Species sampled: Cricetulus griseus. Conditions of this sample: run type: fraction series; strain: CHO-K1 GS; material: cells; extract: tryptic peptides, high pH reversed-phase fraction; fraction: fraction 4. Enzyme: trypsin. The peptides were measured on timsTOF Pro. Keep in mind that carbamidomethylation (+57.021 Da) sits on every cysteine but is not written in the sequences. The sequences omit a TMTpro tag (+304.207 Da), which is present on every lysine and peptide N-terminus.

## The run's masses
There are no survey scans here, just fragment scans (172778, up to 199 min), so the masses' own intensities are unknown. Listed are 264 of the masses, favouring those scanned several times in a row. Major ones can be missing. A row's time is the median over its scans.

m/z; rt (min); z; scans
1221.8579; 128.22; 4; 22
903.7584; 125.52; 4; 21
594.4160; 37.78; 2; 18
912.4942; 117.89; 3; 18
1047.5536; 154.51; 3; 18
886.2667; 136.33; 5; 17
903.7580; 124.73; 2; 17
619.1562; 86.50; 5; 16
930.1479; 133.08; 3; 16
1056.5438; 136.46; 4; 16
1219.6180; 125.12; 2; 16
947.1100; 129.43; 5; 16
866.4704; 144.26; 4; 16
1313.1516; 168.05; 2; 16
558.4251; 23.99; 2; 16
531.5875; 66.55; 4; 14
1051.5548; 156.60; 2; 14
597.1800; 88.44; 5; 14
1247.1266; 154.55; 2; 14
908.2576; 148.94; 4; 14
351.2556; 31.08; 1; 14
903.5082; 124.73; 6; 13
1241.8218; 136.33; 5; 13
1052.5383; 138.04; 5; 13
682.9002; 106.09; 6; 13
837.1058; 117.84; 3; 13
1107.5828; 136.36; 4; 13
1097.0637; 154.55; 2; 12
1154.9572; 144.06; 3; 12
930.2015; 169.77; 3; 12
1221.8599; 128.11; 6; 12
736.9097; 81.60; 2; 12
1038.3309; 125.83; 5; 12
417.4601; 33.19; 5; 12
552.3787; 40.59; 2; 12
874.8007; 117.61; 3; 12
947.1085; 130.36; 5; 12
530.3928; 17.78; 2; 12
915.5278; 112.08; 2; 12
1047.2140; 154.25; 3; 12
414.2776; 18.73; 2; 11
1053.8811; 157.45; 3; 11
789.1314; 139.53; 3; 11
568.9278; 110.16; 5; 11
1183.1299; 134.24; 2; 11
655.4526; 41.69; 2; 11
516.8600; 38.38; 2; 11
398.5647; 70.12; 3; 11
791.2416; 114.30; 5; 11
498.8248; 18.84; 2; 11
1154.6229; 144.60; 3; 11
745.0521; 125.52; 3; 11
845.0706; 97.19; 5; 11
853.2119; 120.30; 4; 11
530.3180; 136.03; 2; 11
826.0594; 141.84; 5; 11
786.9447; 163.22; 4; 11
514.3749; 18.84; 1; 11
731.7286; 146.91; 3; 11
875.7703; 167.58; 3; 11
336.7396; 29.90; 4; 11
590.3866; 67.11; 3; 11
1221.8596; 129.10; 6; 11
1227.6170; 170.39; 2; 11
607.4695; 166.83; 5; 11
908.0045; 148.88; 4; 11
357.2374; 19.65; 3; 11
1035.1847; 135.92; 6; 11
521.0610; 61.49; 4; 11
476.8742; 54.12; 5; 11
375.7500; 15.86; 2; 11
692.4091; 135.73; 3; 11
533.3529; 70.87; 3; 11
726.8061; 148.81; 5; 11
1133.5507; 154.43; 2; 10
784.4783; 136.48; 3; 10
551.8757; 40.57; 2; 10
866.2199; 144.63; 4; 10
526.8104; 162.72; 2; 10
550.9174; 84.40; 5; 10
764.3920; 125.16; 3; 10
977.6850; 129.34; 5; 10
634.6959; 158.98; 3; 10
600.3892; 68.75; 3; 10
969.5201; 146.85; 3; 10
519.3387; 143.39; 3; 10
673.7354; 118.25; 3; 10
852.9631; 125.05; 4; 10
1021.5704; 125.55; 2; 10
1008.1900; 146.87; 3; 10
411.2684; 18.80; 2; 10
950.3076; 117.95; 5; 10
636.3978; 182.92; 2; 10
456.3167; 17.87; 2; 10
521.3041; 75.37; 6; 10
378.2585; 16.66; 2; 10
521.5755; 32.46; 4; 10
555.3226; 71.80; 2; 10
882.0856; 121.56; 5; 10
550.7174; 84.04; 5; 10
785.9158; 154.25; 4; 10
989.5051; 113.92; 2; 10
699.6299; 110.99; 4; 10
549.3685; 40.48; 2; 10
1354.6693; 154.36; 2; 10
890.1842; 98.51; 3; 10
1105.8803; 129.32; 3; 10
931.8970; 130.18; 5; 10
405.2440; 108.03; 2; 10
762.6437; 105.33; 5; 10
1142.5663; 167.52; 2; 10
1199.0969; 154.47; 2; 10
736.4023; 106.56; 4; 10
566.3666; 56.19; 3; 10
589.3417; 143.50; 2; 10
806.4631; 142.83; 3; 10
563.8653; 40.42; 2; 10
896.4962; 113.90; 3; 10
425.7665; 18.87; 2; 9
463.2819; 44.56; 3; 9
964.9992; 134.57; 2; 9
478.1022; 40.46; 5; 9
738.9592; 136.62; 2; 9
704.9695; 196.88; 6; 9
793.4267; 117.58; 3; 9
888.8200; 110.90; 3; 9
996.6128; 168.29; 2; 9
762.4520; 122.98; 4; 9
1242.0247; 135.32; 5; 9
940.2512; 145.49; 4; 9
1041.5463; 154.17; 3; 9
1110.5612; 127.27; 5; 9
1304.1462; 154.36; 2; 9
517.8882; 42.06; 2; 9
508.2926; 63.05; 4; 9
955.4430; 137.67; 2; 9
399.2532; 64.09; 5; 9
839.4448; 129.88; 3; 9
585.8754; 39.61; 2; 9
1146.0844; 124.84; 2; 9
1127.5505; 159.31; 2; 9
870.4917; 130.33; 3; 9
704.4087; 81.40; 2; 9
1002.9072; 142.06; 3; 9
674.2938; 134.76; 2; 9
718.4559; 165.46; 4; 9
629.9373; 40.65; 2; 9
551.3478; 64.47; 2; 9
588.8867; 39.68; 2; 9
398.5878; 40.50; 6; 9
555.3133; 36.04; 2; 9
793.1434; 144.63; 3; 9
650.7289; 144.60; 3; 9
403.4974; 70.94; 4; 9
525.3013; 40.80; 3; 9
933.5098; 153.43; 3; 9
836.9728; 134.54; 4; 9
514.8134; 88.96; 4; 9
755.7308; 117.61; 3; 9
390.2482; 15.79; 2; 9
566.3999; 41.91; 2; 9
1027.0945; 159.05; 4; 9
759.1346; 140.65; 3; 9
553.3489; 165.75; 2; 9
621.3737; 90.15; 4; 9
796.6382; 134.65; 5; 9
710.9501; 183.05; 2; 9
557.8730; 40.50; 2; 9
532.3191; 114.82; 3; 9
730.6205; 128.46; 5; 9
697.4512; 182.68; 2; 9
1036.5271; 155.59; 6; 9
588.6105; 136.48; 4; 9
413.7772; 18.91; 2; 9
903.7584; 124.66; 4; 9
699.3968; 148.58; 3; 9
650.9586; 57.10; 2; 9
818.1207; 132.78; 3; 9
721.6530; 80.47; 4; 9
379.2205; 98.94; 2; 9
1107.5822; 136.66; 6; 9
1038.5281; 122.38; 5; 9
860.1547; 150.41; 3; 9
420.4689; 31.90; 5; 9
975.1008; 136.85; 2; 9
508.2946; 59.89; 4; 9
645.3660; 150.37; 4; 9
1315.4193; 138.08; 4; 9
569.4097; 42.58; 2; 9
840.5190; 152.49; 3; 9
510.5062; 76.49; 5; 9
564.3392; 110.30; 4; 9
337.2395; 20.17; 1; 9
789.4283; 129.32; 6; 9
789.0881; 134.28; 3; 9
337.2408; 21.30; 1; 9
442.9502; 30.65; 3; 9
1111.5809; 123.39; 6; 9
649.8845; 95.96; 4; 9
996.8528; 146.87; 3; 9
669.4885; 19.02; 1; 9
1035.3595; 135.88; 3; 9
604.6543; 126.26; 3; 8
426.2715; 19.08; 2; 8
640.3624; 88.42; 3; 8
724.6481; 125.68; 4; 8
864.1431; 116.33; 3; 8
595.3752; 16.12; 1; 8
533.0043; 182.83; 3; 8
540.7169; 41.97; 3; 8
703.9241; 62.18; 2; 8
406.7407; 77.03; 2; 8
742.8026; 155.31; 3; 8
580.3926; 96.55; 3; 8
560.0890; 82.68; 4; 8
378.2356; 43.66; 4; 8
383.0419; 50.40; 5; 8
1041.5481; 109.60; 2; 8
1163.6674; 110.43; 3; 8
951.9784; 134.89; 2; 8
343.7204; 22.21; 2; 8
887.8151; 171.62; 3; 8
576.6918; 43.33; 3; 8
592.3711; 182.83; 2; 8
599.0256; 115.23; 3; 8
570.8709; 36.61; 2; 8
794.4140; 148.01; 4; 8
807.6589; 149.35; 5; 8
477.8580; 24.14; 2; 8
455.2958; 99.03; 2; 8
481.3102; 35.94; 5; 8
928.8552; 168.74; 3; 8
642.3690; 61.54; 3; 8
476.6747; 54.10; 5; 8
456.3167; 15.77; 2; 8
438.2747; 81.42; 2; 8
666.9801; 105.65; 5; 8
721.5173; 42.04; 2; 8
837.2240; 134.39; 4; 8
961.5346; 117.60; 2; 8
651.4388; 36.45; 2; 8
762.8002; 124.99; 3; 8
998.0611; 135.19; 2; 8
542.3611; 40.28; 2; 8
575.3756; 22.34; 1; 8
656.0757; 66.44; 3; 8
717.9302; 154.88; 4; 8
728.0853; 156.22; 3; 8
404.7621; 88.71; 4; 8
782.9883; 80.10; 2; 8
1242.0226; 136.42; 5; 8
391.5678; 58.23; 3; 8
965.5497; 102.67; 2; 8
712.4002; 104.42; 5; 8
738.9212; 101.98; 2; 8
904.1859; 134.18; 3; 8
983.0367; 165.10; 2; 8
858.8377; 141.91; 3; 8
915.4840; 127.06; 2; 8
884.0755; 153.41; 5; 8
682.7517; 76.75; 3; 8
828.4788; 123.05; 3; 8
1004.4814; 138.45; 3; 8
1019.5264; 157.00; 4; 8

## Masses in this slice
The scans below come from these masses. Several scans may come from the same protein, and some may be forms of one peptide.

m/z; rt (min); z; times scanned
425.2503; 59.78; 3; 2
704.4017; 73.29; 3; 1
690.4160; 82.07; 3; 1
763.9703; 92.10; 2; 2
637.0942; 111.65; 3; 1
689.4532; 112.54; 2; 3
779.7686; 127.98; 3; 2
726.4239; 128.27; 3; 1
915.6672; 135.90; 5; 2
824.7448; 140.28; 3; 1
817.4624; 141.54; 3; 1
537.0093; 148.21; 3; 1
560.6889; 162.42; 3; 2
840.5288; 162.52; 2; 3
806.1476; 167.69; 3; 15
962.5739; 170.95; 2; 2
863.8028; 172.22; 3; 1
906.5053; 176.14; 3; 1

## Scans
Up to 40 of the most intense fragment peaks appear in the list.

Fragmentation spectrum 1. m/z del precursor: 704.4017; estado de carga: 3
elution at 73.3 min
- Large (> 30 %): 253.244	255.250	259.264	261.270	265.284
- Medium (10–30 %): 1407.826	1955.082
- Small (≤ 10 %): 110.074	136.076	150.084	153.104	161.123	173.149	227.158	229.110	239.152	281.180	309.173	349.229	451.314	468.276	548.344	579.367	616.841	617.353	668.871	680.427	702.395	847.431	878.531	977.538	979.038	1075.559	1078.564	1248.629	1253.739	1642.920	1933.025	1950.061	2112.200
Peptide: YMSKDPTTQK (90%)
From: Telomeric repeat-binding factor 2 (Terf2, A0A9J7FJP0)
Ions assigned:
136.076,imm Y
451.314,y1
468.276,b1
579.367,y2
617.353,b5^2+
680.427,y3
878.531,y5
1407.826,y7-H2O

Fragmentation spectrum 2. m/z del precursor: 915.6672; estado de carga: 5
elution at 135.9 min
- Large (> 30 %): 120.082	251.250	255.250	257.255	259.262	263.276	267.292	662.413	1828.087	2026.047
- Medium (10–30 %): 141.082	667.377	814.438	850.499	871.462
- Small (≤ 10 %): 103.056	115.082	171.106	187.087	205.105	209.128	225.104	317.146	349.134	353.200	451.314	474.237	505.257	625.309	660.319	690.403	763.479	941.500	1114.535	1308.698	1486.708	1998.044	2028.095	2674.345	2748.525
Peptide: TFGGFGSSSFGEQKPAGTFSSGGGSVASQGFGFSTPNK (60%)
From: Nuclear pore complex protein Nup214 (Nup214, A0A9J7JWP6), if the peptide is right
Ions assigned:
120.082,imm F
451.314,y1
474.237,internal PAGTF
662.413,y3
667.377,b4
814.438,b5
850.499,y5
871.462,b6
1114.535,b9-H2O
1998.044,a14
2026.047,b14

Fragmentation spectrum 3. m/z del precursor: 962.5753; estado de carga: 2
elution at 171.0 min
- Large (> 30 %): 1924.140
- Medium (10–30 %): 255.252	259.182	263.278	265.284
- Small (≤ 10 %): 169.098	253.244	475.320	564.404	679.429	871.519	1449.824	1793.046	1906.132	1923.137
Peptide: FLAWYFLDLK (60%)
From: PAN2-PAN3 deadenylation complex catalytic subunit PAN2 (Pan2, A0A9J7H750), if the peptide is right
Ions assigned:
564.404,y2
679.429,y3

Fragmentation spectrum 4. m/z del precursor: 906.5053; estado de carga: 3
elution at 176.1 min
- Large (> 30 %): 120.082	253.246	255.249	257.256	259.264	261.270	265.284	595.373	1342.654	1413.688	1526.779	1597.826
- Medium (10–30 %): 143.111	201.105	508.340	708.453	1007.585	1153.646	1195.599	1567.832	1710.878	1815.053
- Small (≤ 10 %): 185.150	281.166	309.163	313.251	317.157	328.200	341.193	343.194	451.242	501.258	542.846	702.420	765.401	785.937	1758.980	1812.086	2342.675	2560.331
Peptide: SQGPGTSFEFALAIVEALSGK (90%)
From: protein deglycase (Park7, G3IEU2)
Ions assigned:
120.082,imm F
508.340,y2
595.373,y3
708.453,y4
1195.599,b9
1342.654,b10
1413.688,b11
1526.779,b12
1597.826,b13
1710.878,b14

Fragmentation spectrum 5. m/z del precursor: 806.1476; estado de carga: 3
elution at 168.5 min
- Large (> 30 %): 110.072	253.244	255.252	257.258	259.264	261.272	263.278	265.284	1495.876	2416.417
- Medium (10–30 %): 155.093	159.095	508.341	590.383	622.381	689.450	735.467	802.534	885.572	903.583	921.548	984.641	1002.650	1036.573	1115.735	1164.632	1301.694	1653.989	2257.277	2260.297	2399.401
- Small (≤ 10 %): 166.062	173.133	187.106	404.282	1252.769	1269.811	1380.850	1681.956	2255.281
Peptide: unassigned

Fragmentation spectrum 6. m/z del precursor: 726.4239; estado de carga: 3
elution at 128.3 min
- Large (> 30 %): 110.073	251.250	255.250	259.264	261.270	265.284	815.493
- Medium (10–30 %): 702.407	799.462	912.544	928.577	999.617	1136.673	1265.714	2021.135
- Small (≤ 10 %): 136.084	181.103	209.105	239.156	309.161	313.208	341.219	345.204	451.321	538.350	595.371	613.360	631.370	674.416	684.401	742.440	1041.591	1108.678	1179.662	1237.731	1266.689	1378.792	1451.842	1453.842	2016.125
Peptide: AGPTALLAHEIGFGSK (99%)
From: protein deglycase (Park7, G3IEU2)
Ions assigned:
110.073,imm H
451.321,y1
538.350,y2
595.371,y3
613.360,b4-H2O
631.370,b4
674.416,a5
684.401,b5-H2O
702.407,b5
742.440,y4
799.462,y5
815.493,b6
912.544,y6
928.577,b7
999.617,b8
1041.591,y7
1108.678,a9
1136.673,b9
1265.714,b10
1378.792,b11

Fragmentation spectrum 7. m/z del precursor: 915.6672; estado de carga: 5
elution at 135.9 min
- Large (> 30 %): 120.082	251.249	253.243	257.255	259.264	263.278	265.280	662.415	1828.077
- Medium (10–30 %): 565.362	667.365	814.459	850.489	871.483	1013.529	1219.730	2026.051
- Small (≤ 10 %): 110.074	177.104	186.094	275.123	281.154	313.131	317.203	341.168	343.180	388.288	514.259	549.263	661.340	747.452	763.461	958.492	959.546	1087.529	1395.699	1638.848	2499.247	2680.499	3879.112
Peptide: TFGGFGSSSFGEQKPAGTFSSGGGSVASQGFGFSTPNK (60%)
From: Nuclear pore complex protein Nup214 (Nup214, A0A9J7JWP6), if the peptide is right
Ions assigned:
120.082,imm F
565.362,y2
662.415,y3
667.365,b4
763.461,y4
850.489,y5
958.492,b7
1013.529,b14^2+
2026.051,b14
2499.247,b19

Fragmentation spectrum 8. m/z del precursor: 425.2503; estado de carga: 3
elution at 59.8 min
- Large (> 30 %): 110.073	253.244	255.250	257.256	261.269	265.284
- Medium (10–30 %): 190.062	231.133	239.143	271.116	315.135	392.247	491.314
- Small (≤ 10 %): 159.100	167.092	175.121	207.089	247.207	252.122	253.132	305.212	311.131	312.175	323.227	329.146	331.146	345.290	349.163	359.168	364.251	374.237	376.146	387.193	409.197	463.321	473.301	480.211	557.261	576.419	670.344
Peptide: SVIIMNHR (99%)
From: Lysocardiolipin acyltransferase 1 (Lclat1, G3GW77)
Ions assigned:
110.073,imm H
175.121,y1
305.212,tag ion
312.175,y2
364.251,a1
392.247,b1
409.197,y3-NH3
463.321,a2
473.301,b2-H2O
491.314,b2
557.261,y4
670.344,y5

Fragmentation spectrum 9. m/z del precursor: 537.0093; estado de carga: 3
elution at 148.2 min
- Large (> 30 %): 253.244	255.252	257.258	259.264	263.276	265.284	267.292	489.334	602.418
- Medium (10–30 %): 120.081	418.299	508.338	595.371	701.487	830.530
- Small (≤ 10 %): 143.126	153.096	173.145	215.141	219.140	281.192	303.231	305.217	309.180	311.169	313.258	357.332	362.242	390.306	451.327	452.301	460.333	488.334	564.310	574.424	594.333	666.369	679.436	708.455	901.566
Relative to scan 4, the neutral mass is about 1108.49 Da lighter. Shared peaks include that scan's y2, y3 and y4. Shifted by that mass: scan 4's b12 to 418.299 (b1 here), b13 to 489.334 (b2 here).
Peptide: LAIVEALSGK (99%)
From: protein deglycase (Park7, G3IEU2)
Ions assigned:
390.306,a1
418.299,b1
489.334,b2
508.338,y2
574.424,a3
595.371,y3
602.418,b3
701.487,b4
708.455,y4
830.530,b5
901.566,b6

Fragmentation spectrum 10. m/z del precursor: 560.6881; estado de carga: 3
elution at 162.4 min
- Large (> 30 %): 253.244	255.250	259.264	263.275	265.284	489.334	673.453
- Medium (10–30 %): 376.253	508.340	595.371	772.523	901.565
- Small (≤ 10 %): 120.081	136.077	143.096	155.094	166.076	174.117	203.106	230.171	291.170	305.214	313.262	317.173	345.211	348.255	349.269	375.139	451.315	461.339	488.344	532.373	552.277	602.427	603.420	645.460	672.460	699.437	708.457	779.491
Against scan 9, the neutral mass is about 71.04 Da heavier. Recurring here: that scan's y2, y3 and y4. Shifted by that mass: scan 9's b1 to 489.334 (b2 here), b3 to 673.453 (b4 here), b4 to 772.523 (b5 here), b5 to 901.565 (b6 here).
Peptide: ALAIVEALSGK (99%)
From: protein deglycase (Park7, G3IEU2)
Ions assigned:
305.214,tag ion
348.255,a1
376.253,b1
451.315,y1
461.339,a2
489.334,b2
508.340,y2
532.373,a3
595.371,y3
645.460,a4
673.453,b4
708.457,y4
772.523,b5
779.491,y5
901.565,b6

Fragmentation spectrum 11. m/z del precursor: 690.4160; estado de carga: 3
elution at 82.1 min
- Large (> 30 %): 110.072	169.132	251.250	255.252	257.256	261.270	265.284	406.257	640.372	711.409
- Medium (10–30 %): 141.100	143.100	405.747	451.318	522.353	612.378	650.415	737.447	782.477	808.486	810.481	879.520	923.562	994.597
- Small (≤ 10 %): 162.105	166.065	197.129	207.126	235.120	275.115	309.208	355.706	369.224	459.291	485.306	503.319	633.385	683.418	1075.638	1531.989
Peptide: TPHAVLAPVAASQAK (99%)
From: Nuclear pore complex protein Nup214 (Nup214, A0A9J7JWP6)
Ions assigned:
110.072,imm H
169.132,internal PV-CO
197.129,internal PV
235.120,internal PH
369.224,y4^2+
405.747,b5^2+
406.257,b1
451.318,y1
485.306,b2-H2O
503.319,b2
522.353,y2
612.378,a3
633.385,y3-NH3
640.372,b3
650.415,y3
683.418,a4
711.409,b4
737.447,y4
782.477,a5
808.486,y5
810.481,b5
879.520,y6
923.562,b6
994.597,b7
1075.638,y8

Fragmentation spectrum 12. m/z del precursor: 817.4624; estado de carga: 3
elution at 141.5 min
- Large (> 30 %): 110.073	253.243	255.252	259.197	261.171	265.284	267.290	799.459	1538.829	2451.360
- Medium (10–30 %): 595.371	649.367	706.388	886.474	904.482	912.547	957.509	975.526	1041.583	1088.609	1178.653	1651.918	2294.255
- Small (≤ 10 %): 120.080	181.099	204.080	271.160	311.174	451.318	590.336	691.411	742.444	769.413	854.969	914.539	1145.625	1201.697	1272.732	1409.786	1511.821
Relative to scan 6, the neutral mass is about 273.12 Da heavier. The peaks in common include that scan's y1, y3, y4, y5, y6 and y7. Moved by the same mass: scan 6's b4 to 904.482 (b6 here), b5 to 975.526 (b7 here), b6 to 1088.609 (b8 here), b7 to 1201.697 (b9 here), b8 to 1272.732 (b10 here).
Peptide: ICAGPTALLAHEIGFGSK (99%)
From: protein deglycase (Park7, G3IEU2)
Ions assigned:
110.073,imm H
120.080,imm F
261.171,y2-NH3^2+
451.318,y1
595.371,y3
649.367,b3
706.388,b4
742.444,y4
799.459,y5
854.969,b14^2+
886.474,b6-H2O
904.482,b6
912.547,y6
957.509,b7-H2O
975.526,b7
1041.583,y7
1088.609,b8
1178.653,y8
1201.697,b9
1272.732,b10
1409.786,b11
1538.829,b12
1651.918,b13

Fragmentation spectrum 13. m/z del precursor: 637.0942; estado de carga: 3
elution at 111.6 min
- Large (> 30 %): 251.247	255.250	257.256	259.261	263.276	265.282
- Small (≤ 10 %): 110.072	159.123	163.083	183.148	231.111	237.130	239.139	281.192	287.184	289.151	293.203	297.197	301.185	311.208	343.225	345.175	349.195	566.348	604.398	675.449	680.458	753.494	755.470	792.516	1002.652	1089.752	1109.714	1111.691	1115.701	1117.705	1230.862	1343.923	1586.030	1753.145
Peptide: VKAPLLLKD (90%)
From: protein deglycase (Park7, G3IEU2)
Ions assigned:
566.348,y2
753.494,y8^2+
792.516,y4
1002.652,y6
1230.862,b6
1343.923,b7

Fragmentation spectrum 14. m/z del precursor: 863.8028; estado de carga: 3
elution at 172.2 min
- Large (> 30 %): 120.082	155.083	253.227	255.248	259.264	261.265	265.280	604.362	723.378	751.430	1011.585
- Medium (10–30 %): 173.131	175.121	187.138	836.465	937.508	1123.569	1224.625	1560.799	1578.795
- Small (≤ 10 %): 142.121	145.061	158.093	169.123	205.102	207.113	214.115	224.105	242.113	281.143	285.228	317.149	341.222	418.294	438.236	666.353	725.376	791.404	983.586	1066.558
Peptide: LGEFLFPGSLTGETLGSFSGLR (99%)
From: Nuclear pore complex protein Nup214 (Nup214, A0A9J7JWP6)
Ions assigned:
120.082,imm F
145.061,internal GS
155.083,internal PG
158.093,y1-NH3
175.121,y1
224.105,internal PGS-H2O
242.113,internal PGS
418.294,b1
604.362,b3
666.353,y6
723.378,y7
751.430,b4
836.465,y8
937.508,y9
983.586,a6
1011.585,b6
1066.558,y10
1123.569,y11
1224.625,y12
1560.799,y16-H2O
1578.795,y16

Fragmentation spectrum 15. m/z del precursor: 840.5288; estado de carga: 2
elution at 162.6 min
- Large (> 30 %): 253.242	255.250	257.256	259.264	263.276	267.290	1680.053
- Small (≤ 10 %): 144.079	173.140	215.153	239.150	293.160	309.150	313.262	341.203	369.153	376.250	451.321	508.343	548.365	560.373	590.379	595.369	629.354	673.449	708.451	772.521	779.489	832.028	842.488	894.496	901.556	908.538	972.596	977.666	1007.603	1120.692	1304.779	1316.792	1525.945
The same neutral mass as scan 10, at another charge and at about the same time. Shared peaks include that scan's b4, b5, b6, y1, y2, y3, y4 and y5.
Peptide: ALAIVEALSGK (90%)
From: protein deglycase (Park7, G3IEU2)
Ions assigned:
376.250,b1
451.321,y1
508.343,y2
560.373,b3
595.369,y3
673.449,b4
708.451,y4
772.521,b5
779.489,y5
832.028,precursor-NH3^2+
901.556,b6
908.538,y6
972.596,b7
1007.603,y7
1120.692,y8
1680.053,precursor

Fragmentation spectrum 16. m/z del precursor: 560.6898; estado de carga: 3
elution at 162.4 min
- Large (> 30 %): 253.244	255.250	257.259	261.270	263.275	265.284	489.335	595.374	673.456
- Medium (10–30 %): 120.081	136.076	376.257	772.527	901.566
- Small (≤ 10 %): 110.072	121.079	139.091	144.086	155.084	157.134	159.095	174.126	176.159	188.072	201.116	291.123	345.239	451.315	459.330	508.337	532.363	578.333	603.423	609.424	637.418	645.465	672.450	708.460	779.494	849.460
The same neutral mass as scan 15, in a different charge state and at about the same time. The peaks in common include scan 15's b4, b5, b6, y1, y2, y3, y4 and y5.
Peptide: ALAIVEALSGK (99%)
From: protein deglycase (Park7, G3IEU2)
Ions assigned:
376.257,b1
451.315,y1
489.335,b2
508.337,y2
595.374,y3
645.465,a4
673.456,b4
708.460,y4
772.527,b5
779.494,y5
901.566,b6

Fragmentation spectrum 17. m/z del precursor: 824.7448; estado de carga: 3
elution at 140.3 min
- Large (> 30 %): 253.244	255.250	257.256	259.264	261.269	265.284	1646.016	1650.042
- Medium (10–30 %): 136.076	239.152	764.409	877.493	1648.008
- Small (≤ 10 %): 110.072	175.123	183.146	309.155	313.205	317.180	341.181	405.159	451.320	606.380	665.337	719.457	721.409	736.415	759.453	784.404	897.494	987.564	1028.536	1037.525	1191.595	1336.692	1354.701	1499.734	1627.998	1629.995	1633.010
Peptide: STDGVLCPFYMINQNPGVR (90%)
From: Nuclear pore complex protein Nup214 (Nup214, A0A9J7JWP6)
Ions assigned:
136.076,imm Y
665.337,b4
736.415,a5
764.409,b5
784.404,y7
877.493,b6
897.494,y8
1028.536,y9
1037.525,b7
1191.595,y10

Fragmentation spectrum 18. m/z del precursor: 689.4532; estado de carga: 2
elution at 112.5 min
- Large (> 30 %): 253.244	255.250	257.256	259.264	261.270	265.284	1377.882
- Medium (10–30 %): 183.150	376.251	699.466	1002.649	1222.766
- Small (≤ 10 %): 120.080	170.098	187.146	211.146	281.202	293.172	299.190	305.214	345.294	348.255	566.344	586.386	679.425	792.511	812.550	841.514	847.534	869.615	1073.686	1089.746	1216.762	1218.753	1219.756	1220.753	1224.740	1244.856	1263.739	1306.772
Compared with scan 13, the neutral mass is about 531.37 Da lighter. The peaks in common include that scan's y2, y4 and y6. Moved by the same mass: that scan's b7 to 812.550 (b5 here).
Peptide: APLLLKD (90%)
From: protein deglycase (Park7, G3IEU2)
Ions assigned:
305.214,tag ion
348.255,a1
376.251,b1
566.344,y2
586.386,b3
679.425,y3
699.466,b4
792.511,y4
812.550,b5
1002.649,y6
1244.856,b6
1377.882,precursor

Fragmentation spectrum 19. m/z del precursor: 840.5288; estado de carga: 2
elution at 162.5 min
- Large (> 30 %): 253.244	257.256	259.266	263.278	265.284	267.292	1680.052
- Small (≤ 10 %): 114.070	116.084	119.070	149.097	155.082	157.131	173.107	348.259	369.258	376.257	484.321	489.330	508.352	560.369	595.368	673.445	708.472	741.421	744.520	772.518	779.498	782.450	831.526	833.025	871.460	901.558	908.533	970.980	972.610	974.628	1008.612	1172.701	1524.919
The same precursor as scan 15 and at about the same time. Shared peaks include scan 15's b3, b4, b5, b6, b7, y3, y5 and y6.
Peptide: ALAIVEALSGK (90%)
From: protein deglycase (Park7, G3IEU2)
Ions assigned:
348.259,a1
376.257,b1
489.330,b2
560.369,b3
595.368,y3
673.445,b4
744.520,a5
772.518,b5
779.498,y5
831.526,precursor-H2O^2+
901.558,b6
908.533,y6
972.610,b7
1172.701,b9

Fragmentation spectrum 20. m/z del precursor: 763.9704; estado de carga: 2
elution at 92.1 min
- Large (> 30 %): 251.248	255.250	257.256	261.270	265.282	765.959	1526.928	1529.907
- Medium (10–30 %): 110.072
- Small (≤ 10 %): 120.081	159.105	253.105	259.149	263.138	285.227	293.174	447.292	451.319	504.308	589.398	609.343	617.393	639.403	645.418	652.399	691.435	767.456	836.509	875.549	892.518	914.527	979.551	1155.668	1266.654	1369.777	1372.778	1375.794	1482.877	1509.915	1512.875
Peptide: SSVLAISNK (90%)
From: Nuclear pore complex protein Nup214 (Nup214, A0A9J7JWP6)
Ions assigned:
451.319,y1
652.399,y3
691.435,b4
836.509,y5
875.549,b6
1526.928,precursor

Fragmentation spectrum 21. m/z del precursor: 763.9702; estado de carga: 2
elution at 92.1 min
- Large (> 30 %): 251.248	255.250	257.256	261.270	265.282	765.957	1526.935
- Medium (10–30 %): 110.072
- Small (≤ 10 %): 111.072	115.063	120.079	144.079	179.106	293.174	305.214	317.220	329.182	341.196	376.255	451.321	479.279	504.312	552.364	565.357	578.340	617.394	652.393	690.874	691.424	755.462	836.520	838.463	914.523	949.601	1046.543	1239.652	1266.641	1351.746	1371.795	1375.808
Same precursor as scan 20 and at about the same time. The peaks in common include that scan's b4, y1, y3 and y5.
Peptide: SSVLAISNK (90%)
From: Nuclear pore complex protein Nup214 (Nup214, A0A9J7JWP6)
Ions assigned:
305.214,tag ion
451.321,y1
479.279,b2
565.357,y2
578.340,b3
652.393,y3
691.424,b4
755.462,precursor-NH3^2+
836.520,y5
949.601,y6
1526.935,precursor

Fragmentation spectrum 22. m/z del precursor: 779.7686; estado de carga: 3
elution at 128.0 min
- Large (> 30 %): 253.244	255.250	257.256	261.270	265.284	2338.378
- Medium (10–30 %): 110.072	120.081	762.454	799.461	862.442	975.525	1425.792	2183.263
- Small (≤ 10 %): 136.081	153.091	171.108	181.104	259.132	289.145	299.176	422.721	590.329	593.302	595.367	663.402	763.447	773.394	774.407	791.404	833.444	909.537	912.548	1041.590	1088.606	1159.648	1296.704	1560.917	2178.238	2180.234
Compared with scan 12, this peptide measures about 113.08 Da lighter. Recurring here: that scan's y5, y6 and y7. Shifted by that mass: that scan's b4 to 593.302 (b3 here), b6 to 791.404 (b5 here), b7 to 862.442 (b6 here), b8 to 975.525 (b7 here), b9 to 1088.606 (b8 here).
Peptide: CAGPTALLAHEIGFGSK (99%)
From: protein deglycase (Park7, G3IEU2)
Ions assigned:
110.072,imm H
120.081,imm F
593.302,b3
773.394,b5-H2O
791.404,b5
799.461,y5
862.442,b6
912.548,y6
975.525,b7
1041.590,y7
1088.606,b8
1159.648,b9
1296.704,b10

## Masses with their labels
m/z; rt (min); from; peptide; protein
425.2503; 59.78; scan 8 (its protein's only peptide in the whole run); SVIIMNHR; Lclat1 (rests on one peptide)
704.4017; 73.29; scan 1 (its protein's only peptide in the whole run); YMSKDPTTQK; Terf2 (rests on one peptide)
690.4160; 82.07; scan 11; TPHAVLAPVAASQAK; Nup214
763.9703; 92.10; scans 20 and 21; SSVLAISNK; Nup214
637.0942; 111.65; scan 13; VKAPLLLKD; Park7
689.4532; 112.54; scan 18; APLLLKD; Park7
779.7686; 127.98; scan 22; CAGPTALLAHEIGFGSK; Park7
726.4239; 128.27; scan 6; AGPTALLAHEIGFGSK; Park7
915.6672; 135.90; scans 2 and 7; TFGGFGSSSFGEQKPAGTFSSGGGSVASQGFGFSTPNK (uncertain); Nup214, if the peptide is right
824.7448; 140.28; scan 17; STDGVLCPFYMINQNPGVR; Nup214
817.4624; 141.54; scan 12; ICAGPTALLAHEIGFGSK; Park7
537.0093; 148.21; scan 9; LAIVEALSGK; Park7
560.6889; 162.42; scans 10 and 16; ALAIVEALSGK; Park7
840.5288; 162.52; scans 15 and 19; ALAIVEALSGK; Park7
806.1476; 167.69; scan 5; unknown; -
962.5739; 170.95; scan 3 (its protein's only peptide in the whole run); FLAWYFLDLK (uncertain); Pan2, if the peptide is right (rests on one peptide)
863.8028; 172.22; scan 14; LGEFLFPGSLTGETLGSFSGLR; Nup214
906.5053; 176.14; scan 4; SQGPGTSFEFALAIVEALSGK; Park7

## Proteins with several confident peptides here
- Scans 4, 6, 9, 10, 12, 13, 15, 16, 18, 19 and 22: 8 peptides of protein deglycase (Park7, G3IEU2). These scans cover residues 105-122, 155-175 and 181-189 of its 189 residues.
- Scans 11, 14, 17, 20 and 21: 4 peptides of Nuclear pore complex protein Nup214 (Nup214, A0A9J7JWP6). These scans cover residues 39-47, 393-411, 1144-1158 and 1318-1339 of its 2079 residues. Scans 2 and 7 may belong here too.